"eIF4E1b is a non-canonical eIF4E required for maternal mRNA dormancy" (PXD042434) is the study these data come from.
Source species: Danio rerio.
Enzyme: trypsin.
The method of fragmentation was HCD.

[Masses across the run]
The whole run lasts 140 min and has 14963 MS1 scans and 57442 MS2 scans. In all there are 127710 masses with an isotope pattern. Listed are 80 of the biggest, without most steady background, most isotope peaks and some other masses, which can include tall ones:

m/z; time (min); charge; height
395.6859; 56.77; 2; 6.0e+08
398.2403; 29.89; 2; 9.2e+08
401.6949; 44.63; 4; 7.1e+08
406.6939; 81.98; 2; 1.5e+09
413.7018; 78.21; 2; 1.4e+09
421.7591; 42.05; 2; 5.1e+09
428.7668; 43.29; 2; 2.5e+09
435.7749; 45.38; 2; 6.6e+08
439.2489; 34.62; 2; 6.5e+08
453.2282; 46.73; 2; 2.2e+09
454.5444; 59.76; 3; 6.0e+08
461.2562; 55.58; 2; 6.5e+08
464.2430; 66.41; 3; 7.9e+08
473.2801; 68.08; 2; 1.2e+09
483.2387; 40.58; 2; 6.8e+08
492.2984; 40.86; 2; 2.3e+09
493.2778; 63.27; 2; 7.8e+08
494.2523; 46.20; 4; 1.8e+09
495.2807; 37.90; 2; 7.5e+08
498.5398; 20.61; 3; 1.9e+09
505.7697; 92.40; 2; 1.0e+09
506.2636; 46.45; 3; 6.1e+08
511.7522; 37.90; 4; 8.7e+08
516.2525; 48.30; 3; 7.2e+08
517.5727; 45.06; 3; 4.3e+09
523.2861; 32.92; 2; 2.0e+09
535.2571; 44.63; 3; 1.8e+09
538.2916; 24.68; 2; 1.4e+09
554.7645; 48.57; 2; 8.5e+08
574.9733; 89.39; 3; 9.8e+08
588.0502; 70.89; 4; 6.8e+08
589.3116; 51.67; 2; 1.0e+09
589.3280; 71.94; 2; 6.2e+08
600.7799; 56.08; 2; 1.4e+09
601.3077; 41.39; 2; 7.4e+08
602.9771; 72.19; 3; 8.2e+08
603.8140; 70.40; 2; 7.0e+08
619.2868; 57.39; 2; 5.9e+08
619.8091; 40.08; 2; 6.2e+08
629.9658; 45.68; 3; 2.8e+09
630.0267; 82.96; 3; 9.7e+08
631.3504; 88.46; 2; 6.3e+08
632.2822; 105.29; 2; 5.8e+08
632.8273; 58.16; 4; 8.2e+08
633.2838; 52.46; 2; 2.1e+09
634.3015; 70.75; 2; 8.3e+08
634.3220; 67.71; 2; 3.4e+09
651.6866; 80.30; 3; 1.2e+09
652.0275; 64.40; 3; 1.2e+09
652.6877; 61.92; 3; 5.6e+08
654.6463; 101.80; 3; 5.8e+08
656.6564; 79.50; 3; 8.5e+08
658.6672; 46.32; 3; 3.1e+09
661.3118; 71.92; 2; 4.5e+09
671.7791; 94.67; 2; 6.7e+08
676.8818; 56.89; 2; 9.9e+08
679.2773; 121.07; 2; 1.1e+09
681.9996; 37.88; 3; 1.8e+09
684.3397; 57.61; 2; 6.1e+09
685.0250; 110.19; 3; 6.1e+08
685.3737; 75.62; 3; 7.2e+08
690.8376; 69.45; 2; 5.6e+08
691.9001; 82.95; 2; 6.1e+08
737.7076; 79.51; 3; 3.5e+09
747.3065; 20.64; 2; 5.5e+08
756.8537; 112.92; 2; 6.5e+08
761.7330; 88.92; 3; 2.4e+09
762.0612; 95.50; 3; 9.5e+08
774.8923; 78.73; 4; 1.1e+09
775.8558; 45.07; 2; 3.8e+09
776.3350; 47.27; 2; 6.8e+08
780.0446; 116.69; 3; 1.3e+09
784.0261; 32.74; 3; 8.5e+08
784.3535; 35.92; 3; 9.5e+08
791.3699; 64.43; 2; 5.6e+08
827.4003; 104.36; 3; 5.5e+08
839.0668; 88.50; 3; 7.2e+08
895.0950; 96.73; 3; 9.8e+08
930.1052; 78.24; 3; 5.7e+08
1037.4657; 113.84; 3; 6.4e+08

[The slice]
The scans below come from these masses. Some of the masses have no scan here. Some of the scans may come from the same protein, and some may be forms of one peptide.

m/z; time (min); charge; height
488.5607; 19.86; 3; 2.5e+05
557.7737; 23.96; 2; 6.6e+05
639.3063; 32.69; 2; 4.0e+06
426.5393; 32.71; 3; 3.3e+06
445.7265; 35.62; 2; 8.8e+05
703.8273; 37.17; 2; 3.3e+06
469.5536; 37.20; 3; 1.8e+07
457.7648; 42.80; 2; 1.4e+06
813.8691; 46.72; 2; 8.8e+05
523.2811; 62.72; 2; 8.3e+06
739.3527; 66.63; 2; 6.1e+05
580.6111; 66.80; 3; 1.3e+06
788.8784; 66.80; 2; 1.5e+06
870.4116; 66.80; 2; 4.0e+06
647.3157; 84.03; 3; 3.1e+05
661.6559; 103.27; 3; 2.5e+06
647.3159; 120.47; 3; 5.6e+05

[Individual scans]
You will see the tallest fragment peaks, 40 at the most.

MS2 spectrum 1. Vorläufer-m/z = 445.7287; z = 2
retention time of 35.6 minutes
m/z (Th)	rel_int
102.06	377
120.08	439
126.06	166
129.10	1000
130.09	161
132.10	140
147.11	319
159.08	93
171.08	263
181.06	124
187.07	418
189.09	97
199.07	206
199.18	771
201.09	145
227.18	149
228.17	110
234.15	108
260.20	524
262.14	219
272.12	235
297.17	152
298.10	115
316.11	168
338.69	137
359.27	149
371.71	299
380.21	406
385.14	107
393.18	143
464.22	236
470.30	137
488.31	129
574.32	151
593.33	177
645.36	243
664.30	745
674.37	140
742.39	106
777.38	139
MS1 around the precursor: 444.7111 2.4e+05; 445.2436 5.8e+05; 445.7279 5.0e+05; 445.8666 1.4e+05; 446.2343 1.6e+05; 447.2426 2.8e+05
Ranked matches:
- ESGEEVKL [0.99]
Fragment matches: a1 102.06; y1 132.10; a2 189.09; b2-H2O 199.07; y2 260.20; int(GEE-H2O) 298.10; int(GEE) 316.11; y3 359.27; b4-H2O 385.14; y4-H2O 470.30; y4 488.31; y6 674.37

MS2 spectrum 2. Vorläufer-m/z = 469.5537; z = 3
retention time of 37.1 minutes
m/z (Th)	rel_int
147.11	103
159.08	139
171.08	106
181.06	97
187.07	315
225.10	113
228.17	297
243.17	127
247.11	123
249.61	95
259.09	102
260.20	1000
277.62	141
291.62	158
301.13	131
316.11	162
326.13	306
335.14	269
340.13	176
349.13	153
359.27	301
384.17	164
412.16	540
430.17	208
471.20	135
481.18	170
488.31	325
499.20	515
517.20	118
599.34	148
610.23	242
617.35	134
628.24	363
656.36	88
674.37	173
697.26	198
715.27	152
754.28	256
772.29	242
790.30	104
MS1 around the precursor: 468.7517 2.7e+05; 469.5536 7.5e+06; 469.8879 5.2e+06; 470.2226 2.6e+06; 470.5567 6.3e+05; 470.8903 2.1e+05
Compared with scan 1, this peptide measures about 516.20 Da heavier. Shared peaks include that scan's y2, y3, y4 and y6.
Ranked matches:
- EYHSESGEEVKL [0.99]
Fragment matches: int(GE-CO) 159.08; int(GE) 187.07; int(HS) 225.10; int(VK) 228.17; y2-NH3 243.17; int(EE) 259.09; y2 260.20; int(YH) 301.13; int(GEE) 316.11; y3 359.27; b3-H2O 412.16; b3 430.17; y4 488.31; b4-H2O 499.20; b4 517.20; y5-H2O 599.34; y5 617.35; b5-H2O 628.24; y6-H2O 656.36; y6 674.37; b6-H2O 715.27; b7-H2O 772.29; b7 790.30

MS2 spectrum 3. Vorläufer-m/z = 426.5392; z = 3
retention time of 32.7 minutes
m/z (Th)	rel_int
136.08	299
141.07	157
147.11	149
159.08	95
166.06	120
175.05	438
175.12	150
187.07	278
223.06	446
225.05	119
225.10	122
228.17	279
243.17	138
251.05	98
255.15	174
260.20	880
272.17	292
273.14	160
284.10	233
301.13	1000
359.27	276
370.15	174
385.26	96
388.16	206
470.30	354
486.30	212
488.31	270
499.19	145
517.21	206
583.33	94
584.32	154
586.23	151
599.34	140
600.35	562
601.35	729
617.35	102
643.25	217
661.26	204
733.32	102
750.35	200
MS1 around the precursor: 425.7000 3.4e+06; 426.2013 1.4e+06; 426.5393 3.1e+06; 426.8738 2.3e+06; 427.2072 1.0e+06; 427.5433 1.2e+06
Against scan 2, the neutral mass is about 129.04 Da lighter. Recurring here: scan 2's y2, y3, y4 and y5. Shifted by that mass: that scan's b3 to 301.13 (b2 here), b4 to 388.16 (b3 here), b7 to 661.26 (b6 here).
Ranked matches:
- YHSESGEEVKL [0.99]
Fragment matches: Y immonium 136.08; int(GE-CO) 159.08; int(GE) 187.07; int(HS) 225.10; int(VK) 228.17; y2-NH3 243.17; y2 260.20; a2 273.14; b2 301.13; y3 359.27; b3-H2O 370.15; b3 388.16; y4-H2O 470.30; y4 488.31; b4-H2O 499.19; b4 517.21; b5-H2O 586.23; y5-H2O 599.34; y5 617.35; b6-H2O 643.25; b6 661.26

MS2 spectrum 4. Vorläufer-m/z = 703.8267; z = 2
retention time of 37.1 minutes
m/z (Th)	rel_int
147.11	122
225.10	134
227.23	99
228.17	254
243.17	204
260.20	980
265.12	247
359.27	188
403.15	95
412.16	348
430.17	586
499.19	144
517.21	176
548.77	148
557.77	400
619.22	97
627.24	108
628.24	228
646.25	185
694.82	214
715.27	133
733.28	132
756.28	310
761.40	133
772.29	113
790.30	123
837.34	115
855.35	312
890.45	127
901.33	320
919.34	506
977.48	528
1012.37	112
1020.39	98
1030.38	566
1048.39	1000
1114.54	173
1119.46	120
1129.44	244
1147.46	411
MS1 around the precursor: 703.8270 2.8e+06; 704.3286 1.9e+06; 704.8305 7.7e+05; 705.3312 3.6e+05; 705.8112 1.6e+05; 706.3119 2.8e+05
The same neutral mass as scan 2, in a different charge state and at about the same time. The peaks in common include that scan's b3, b4, b7, y2 and y3.
Ranked matches:
- EYHSESGEEVKL [0.99]
Fragment matches: int(HS) 225.10; int(VK) 228.17; y2-NH3 243.17; y2 260.20; a2 265.12; y3 359.27; int(ESGE) 403.15; b3-H2O 412.16; b3 430.17; b4-H2O 499.19; b4 517.21; y10-H2O++ 548.77; y10++ 557.77; b5-H2O 628.24; b5 646.25; p-H2O++ 694.82; b6-H2O 715.27; b6 733.28; y7 761.40; b7-H2O 772.29; b7 790.30; y8 890.45; b8-H2O 901.33; b8 919.34; y9 977.48; a9 1020.39; b9-H2O 1030.38; b9 1048.39; y10 1114.54; a10 1119.46; b10-H2O 1129.44; b10 1147.46

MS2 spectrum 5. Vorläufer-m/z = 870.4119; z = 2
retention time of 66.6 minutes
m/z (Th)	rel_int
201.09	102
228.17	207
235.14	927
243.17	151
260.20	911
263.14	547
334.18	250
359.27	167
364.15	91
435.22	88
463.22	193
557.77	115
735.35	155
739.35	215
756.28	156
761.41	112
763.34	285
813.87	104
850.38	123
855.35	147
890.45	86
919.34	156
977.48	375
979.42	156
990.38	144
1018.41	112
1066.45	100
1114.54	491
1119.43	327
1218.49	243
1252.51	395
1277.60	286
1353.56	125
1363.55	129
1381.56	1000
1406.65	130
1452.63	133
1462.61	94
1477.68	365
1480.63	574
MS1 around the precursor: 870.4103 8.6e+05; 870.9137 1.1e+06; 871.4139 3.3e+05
Against scan 2, the neutral mass is about 333.17 Da heavier. Shared peaks include scan 2's y2 and y3. Moved by the same mass: that scan's b3 to 763.34 (b6 here), b4 to 850.38 (b7 here).
Ranked matches:
- YVAEYHSESGEEVKL [0.99]
Fragment matches: int(AE) 201.09; int(VK) 228.17; a2 235.14; y2-NH3 243.17; y2 260.20; b2 263.14; b3 334.18; y3 359.27; int(AEY) 364.15; a4 435.22; b4 463.22; y10++ 557.77; a6 735.35; y13++ 739.35; y7 761.41; b6 763.34; b7 850.38; y8 890.45; y9 977.48; b8 979.42; b9 1066.45; y10 1114.54; b11 1252.51; y11 1277.60; a12 1353.56; b12-H2O 1363.55; b12 1381.56; y12 1406.65; a13 1452.63; b13-H2O 1462.61; y13 1477.68; b13 1480.63

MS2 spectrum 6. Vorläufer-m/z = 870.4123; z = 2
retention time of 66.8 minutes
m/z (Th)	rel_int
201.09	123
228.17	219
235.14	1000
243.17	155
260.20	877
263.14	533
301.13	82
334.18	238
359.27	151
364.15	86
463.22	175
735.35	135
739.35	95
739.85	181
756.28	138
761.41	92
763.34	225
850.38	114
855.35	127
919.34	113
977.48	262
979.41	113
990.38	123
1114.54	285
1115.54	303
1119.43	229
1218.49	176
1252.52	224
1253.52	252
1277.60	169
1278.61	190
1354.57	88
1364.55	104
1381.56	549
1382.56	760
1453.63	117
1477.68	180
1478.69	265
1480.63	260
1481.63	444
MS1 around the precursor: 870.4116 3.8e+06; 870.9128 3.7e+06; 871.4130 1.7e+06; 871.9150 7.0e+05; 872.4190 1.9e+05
The same precursor as scan 5 and at about the same time. Recurring here: that scan's y2, y3, y7, y9, y10, y11, y13 and y13++.
Ranked matches:
- YVAEYHSESGEEVKL [0.99]
Fragment matches: int(AE) 201.09; int(VK) 228.17; a2 235.14; y2-NH3 243.17; y2 260.20; b2 263.14; int(YH) 301.13; b3 334.18; y3 359.27; int(AEY) 364.15; b4 463.22; a6 735.35; y13++ 739.35; y7 761.41; b6 763.34; b7 850.38; y9 977.48; b8 979.41; y10 1114.54; y10 M+1 1115.54; b11 1252.52; b11 M+1 1253.52; y11 1277.60; y11 M+1 1278.61; b12 1381.56; b12 M+1 1382.56; y13 1477.68; y13 M+1 1478.69; b13 1480.63; b13 M+1 1481.63

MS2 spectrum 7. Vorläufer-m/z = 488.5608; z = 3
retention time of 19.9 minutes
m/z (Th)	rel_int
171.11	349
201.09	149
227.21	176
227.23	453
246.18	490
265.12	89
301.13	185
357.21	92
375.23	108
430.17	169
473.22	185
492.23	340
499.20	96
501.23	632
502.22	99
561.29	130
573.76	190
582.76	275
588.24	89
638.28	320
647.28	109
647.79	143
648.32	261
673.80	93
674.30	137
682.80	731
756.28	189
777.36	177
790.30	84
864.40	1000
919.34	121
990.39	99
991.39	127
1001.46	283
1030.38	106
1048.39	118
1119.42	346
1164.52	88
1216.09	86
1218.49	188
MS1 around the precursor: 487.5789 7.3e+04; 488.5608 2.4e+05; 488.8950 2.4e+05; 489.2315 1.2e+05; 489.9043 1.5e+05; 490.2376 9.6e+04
Ranked matches:
- VAEYHSESGEEVK [0.99]
Fragment matches: b2 171.11; int(AE) 201.09; y2 246.18; int(YH) 301.13; y3-H2O 357.21; y3 375.23; int(EYH) 430.17; y9-H2O++ 492.23; y9++ 501.23; y5 561.29; y10-H2O++ 573.76; y10++ 582.76; y11-H2O++ 638.28; y11++ 647.28; y6 648.32; y12-H2O++ 673.80; y12-H2O++ M+1 674.30; y12++ 682.80; y7 777.36; y8 864.40; y9 1001.46; y10 1164.52; b11 1218.49

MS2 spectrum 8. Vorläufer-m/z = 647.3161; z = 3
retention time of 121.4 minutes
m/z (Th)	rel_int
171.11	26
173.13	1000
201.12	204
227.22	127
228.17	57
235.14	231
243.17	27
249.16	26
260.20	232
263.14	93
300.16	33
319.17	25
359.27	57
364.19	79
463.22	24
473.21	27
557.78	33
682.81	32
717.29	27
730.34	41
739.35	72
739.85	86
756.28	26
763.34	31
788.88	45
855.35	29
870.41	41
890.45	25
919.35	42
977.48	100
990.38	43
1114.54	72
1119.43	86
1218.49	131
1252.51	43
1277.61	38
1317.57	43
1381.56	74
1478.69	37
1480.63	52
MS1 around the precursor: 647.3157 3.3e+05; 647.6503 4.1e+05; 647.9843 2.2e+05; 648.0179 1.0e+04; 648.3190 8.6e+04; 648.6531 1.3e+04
Compared with scan 6, the neutral mass is about 200.12 Da heavier. The peaks in common include that scan's y2, y3, y9, y10, y11 and y13++.
Ranked matches:
- SLYVAEYHSESGEEVKL [0.99]
Fragment matches: int(VA) 171.11; a2 173.13; b2 201.12; int(VK) 228.17; int(YV-CO) 235.14; y2-NH3 243.17; y2 260.20; int(YV) 263.14; int(VAE) 300.16; y3 359.27; b3 364.19; int(YVAE) 463.22; y10++ 557.78; y13-H2O++ 730.34; y13++ 739.35; y13++ M+1 739.85; y14++ 788.88; y15++ 870.41; y8 890.45; y9 977.48; y10 1114.54; y11 1277.61

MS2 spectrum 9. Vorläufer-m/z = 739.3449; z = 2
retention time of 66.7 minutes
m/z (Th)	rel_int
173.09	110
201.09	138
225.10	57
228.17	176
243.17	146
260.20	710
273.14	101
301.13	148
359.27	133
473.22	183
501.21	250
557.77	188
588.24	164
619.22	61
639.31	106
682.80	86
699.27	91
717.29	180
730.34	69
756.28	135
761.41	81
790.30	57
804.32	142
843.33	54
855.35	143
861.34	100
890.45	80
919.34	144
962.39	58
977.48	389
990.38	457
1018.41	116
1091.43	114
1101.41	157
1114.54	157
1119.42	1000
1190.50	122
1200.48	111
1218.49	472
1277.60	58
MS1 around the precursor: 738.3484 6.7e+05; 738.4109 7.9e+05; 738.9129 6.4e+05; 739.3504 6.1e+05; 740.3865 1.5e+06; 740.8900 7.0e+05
Relative to scan 2, the neutral mass is about 71.04 Da heavier. Recurring here: that scan's y2 and y3. Moved by the same mass: that scan's b3 to 501.21 (b4 here), b4 to 588.24 (b5 here), b7 to 861.34 (b8 here).
Ranked matches:
- AEYHSESGEEVKL [0.99]
Fragment matches: a2 173.09; b2 201.09; int(HS) 225.10; int(VK) 228.17; y2-NH3 243.17; y2 260.20; int(YH-CO) 273.14; int(YH) 301.13; y3 359.27; a4 473.22; b4 501.21; y10++ 557.77; b5 588.24; y11++ 639.31; b6-H2O 699.27; b6 717.29; p-H2O++ 730.34; y7 761.41; b7 804.32; b8-H2O 843.33; b8 861.34; y8 890.45; a9 962.39; y9 977.48; b9 990.38; a10 1091.43; b10-H2O 1101.41; y10 1114.54; b10 1119.42; a11 1190.50; b11-H2O 1200.48; b11 1218.49; y11 1277.60

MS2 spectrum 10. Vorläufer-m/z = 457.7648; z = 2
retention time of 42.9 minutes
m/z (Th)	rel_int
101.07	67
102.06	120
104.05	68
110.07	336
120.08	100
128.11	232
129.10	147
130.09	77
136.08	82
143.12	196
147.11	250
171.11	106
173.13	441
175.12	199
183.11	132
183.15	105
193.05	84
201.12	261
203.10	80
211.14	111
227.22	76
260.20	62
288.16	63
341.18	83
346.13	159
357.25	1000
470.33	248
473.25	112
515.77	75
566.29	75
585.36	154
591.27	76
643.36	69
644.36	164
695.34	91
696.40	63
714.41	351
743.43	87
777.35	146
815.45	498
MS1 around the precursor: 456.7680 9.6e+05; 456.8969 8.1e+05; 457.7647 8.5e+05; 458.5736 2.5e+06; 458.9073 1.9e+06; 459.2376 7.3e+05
Ranked matches:
- VTEDIPLK [0.99]
Fragment matches: E immonium 102.06; y1-H2O 129.10; y1-NH3 130.09; y1 147.11; a2 173.13; b2-H2O 183.11; int(IP-CO) 183.15; b2 201.12; int(IP) 211.14; y2 260.20; int(TED) 346.13; y3 357.25; y4 470.33; y5 585.36; y6-H2O 696.40; y6 714.41; y7 815.45

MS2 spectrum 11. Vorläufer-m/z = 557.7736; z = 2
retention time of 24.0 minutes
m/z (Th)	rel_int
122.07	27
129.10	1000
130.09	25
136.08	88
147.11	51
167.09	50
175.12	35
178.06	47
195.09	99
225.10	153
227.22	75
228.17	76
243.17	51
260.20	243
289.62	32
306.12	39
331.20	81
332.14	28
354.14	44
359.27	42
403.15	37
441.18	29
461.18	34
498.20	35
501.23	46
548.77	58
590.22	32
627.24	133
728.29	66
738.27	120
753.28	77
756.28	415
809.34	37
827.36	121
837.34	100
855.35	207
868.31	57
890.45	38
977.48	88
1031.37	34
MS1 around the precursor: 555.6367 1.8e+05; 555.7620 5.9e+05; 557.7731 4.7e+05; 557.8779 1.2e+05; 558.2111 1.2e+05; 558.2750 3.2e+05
Against scan 3, this peptide measures about 163.06 Da lighter. Recurring here: scan 3's y2 and y3. Moved by the same mass: that scan's b3 to 225.10 (b2 here), b4 to 354.14 (b3 here), b6 to 498.20 (b5 here).
Ranked matches:
- HSESGEEVKL [0.99]
Fragment matches: b2 225.10; int(VK) 228.17; y2-NH3 243.17; y2 260.20; b3 354.14; y3 359.27; int(ESGE) 403.15; b4 441.18; b5 498.20; p-H2O++ 548.77; b6 627.24; a7 728.29; b7-H2O 738.27; b7 756.28; a8 827.36; b8-H2O 837.34; b8 855.35; y8 890.45; y9 977.48

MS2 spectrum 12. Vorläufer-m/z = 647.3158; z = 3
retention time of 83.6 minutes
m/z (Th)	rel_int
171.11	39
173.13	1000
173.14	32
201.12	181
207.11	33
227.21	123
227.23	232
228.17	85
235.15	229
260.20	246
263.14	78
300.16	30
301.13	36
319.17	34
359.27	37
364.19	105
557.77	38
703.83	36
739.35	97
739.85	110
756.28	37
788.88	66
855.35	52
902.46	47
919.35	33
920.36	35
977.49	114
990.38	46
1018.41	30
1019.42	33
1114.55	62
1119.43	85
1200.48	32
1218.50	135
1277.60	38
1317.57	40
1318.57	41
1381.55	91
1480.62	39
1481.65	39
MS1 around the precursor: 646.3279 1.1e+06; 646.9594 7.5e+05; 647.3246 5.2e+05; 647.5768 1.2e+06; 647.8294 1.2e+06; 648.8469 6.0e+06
Same precursor as scan 8, but 38 min earlier. Recurring here: scan 8's y2, y3, y9, y10, y10++, y11, y13++ and y14++.
Ranked matches:
- SLYVAEYHSESGEEVKL [0.99]
Fragment matches: int(VA) 171.11; a2 173.13; b2 201.12; int(VK) 228.17; int(YV-CO) 235.15; y2 260.20; int(YV) 263.14; int(VAE) 300.16; int(YH) 301.13; y3 359.27; b3 364.19; y10++ 557.77; y12++ 703.83; y13++ 739.35; y13++ M+1 739.85; y14++ 788.88; y9 977.49; y10 1114.55; y11 1277.60

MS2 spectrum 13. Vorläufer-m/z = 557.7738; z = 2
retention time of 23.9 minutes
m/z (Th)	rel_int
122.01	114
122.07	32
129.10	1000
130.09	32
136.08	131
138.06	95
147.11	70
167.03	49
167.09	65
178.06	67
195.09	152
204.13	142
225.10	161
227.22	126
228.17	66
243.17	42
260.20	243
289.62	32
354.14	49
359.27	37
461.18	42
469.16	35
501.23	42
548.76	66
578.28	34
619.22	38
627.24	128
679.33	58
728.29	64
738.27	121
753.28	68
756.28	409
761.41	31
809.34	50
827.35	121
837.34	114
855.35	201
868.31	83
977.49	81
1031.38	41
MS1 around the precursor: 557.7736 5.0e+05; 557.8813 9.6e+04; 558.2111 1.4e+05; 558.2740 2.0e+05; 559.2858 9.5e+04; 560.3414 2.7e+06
The same precursor as scan 11 and at about the same time. Recurring here: scan 11's b2, b3, b6, b7, b8, y2, y3 and y9.
Ranked matches:
- HSESGEEVKL [0.99]
Fragment matches: b2 225.10; y2-NH3 243.17; y2 260.20; b3 354.14; y3 359.27; p-H2O++ 548.76; b6 627.24; a7 728.29; b7-H2O 738.27; b7 756.28; y7 761.41; a8 827.35; b8-H2O 837.34; b8 855.35; y9 977.49

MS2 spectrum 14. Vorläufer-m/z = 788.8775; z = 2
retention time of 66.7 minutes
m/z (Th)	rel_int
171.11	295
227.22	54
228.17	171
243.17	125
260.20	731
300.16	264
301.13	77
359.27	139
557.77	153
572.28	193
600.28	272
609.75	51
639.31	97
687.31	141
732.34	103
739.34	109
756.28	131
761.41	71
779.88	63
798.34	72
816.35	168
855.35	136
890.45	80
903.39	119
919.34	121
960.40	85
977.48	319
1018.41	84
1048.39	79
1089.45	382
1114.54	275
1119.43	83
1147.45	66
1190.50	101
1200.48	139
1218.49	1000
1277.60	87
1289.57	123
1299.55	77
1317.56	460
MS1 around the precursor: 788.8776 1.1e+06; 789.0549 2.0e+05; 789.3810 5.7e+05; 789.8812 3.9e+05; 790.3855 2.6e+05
Against scan 9, this peptide measures about 99.07 Da heavier. Shared peaks include scan 9's y3, y7, y8, y9, y10, y10++, y11 and y11++. Shifted by that mass: scan 9's b2 to 300.16 (b3 here), b4 to 600.28 (b5 here), b5 to 687.31 (b6 here), b6 to 816.35 (b7 here), b7 to 903.39 (b8 here).
Ranked matches:
- VAEYHSESGEEVKL [0.99]
Fragment matches: b2 171.11; int(VK) 228.17; y2-NH3 243.17; y2 260.20; b3 300.16; int(YH) 301.13; y3 359.27; y10++ 557.77; a5 572.28; b5 600.28; b11++ 609.75; y11++ 639.31; b6 687.31; y13++ 739.34; y7 761.41; p-H2O++ 779.88; b7-H2O 798.34; b7 816.35; y8 890.45; b8 903.39; b9 960.40; y9 977.48; b10 1089.45; y10 1114.54; a11 1190.50; b11-H2O 1200.48; b11 1218.49; y11 1277.60; a12 1289.57; b12-H2O 1299.55; b12 1317.56

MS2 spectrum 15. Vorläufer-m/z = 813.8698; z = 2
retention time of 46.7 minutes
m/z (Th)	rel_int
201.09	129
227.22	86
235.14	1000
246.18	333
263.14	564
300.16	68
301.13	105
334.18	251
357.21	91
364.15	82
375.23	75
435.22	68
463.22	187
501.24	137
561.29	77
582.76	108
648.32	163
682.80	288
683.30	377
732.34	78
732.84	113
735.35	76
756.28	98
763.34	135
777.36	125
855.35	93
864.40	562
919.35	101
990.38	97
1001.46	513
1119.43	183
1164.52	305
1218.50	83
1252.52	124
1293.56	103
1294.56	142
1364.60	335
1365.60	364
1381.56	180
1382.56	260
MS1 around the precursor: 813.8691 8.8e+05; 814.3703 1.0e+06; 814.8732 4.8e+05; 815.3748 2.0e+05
Relative to scan 5, this peptide measures about 113.08 Da lighter. Shared peaks include scan 5's b2, b3, b4, b6, b11 and b12. Moved by the same mass: scan 5's y3 to 246.18 (y2 here), y7 to 648.32 (y6 here), y8 to 777.36 (y7 here), y9 to 864.40 (y8 here), y10 to 1001.46 (y9 here).
Ranked matches:
- YVAEYHSESGEEVK [0.99]
Fragment matches: int(AE) 201.09; a2 235.14; y2 246.18; b2 263.14; int(VAE) 300.16; int(YH) 301.13; b3 334.18; y3-H2O 357.21; int(AEY) 364.15; y3 375.23; a4 435.22; b4 463.22; y9++ 501.24; y5 561.29; y10++ 582.76; y6 648.32; y12++ 682.80; y12++ M+1 683.30; y13++ 732.34; y13++ M+1 732.84; a6 735.35; b6 763.34; y7 777.36; y8 864.40; y9 1001.46; y10 1164.52; b11 1252.52; y11 1293.56; y11 M+1 1294.56; y12 1364.60; y12 M+1 1365.60; b12 1381.56; b12 M+1 1382.56

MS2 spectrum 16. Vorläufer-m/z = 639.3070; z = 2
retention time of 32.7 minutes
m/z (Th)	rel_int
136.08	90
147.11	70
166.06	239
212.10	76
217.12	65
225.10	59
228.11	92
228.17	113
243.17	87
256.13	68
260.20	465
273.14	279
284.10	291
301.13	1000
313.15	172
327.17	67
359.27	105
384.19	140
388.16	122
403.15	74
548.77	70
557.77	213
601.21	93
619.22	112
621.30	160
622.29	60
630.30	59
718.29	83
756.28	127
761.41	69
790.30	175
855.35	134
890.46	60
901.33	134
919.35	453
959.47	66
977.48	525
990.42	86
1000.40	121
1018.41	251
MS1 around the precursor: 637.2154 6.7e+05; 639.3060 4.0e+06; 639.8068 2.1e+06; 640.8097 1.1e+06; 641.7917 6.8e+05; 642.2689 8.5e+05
The same neutral mass as scan 3, in a different charge state and at about the same time. The peaks in common include scan 3's b2, b3, y2 and y3.
Ranked matches:
- YHSESGEEVKL [0.99]
Fragment matches: Y immonium 136.08; int(HS) 225.10; int(VK) 228.17; y2-NH3 243.17; y2 260.20; a2 273.14; b2 301.13; y3 359.27; b3 388.16; int(ESGE) 403.15; y10-H2O++ 548.77; y10++ 557.77; p-H2O++ 630.30; y7 761.41; b7 790.30; b8-H2O 901.33; b8 919.35; y9-H2O 959.47; y9 977.48; a9 990.42; b9-H2O 1000.40; b9 1018.41

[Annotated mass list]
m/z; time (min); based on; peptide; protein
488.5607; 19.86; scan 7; VAEYHSESGEEVK; ddx6
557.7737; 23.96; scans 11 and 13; HSESGEEVKL; ddx6
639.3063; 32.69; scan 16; YHSESGEEVKL; ddx6
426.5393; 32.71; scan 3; YHSESGEEVKL; ddx6
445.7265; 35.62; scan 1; ESGEEVKL; ddx6
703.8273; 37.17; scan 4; EYHSESGEEVKL; ddx6
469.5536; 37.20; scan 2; EYHSESGEEVKL; ddx6
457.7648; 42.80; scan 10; VTEDIPLK; a variant or close relative of igf2bp3
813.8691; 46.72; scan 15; YVAEYHSESGEEVK; ddx6
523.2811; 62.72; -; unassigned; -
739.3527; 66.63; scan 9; AEYHSESGEEVKL; ddx6
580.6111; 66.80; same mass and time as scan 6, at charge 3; YVAEYHSESGEEVKL; ddx6
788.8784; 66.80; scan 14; VAEYHSESGEEVKL; ddx6
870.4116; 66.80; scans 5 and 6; YVAEYHSESGEEVKL; ddx6
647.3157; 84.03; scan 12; SLYVAEYHSESGEEVKL; ddx6
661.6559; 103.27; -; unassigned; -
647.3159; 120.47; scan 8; SLYVAEYHSESGEEVKL; ddx6

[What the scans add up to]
- Scans 1, 2, 3, 4, 5, 6, 7, 8, 9, 11, 12, 13, 14, 15 and 16: 10 peptides of Probable ATP-dependent RNA helicase DDX6 (ddx6, A0AC58HUN9). These scans cover residues 468-484 of its 484 residues.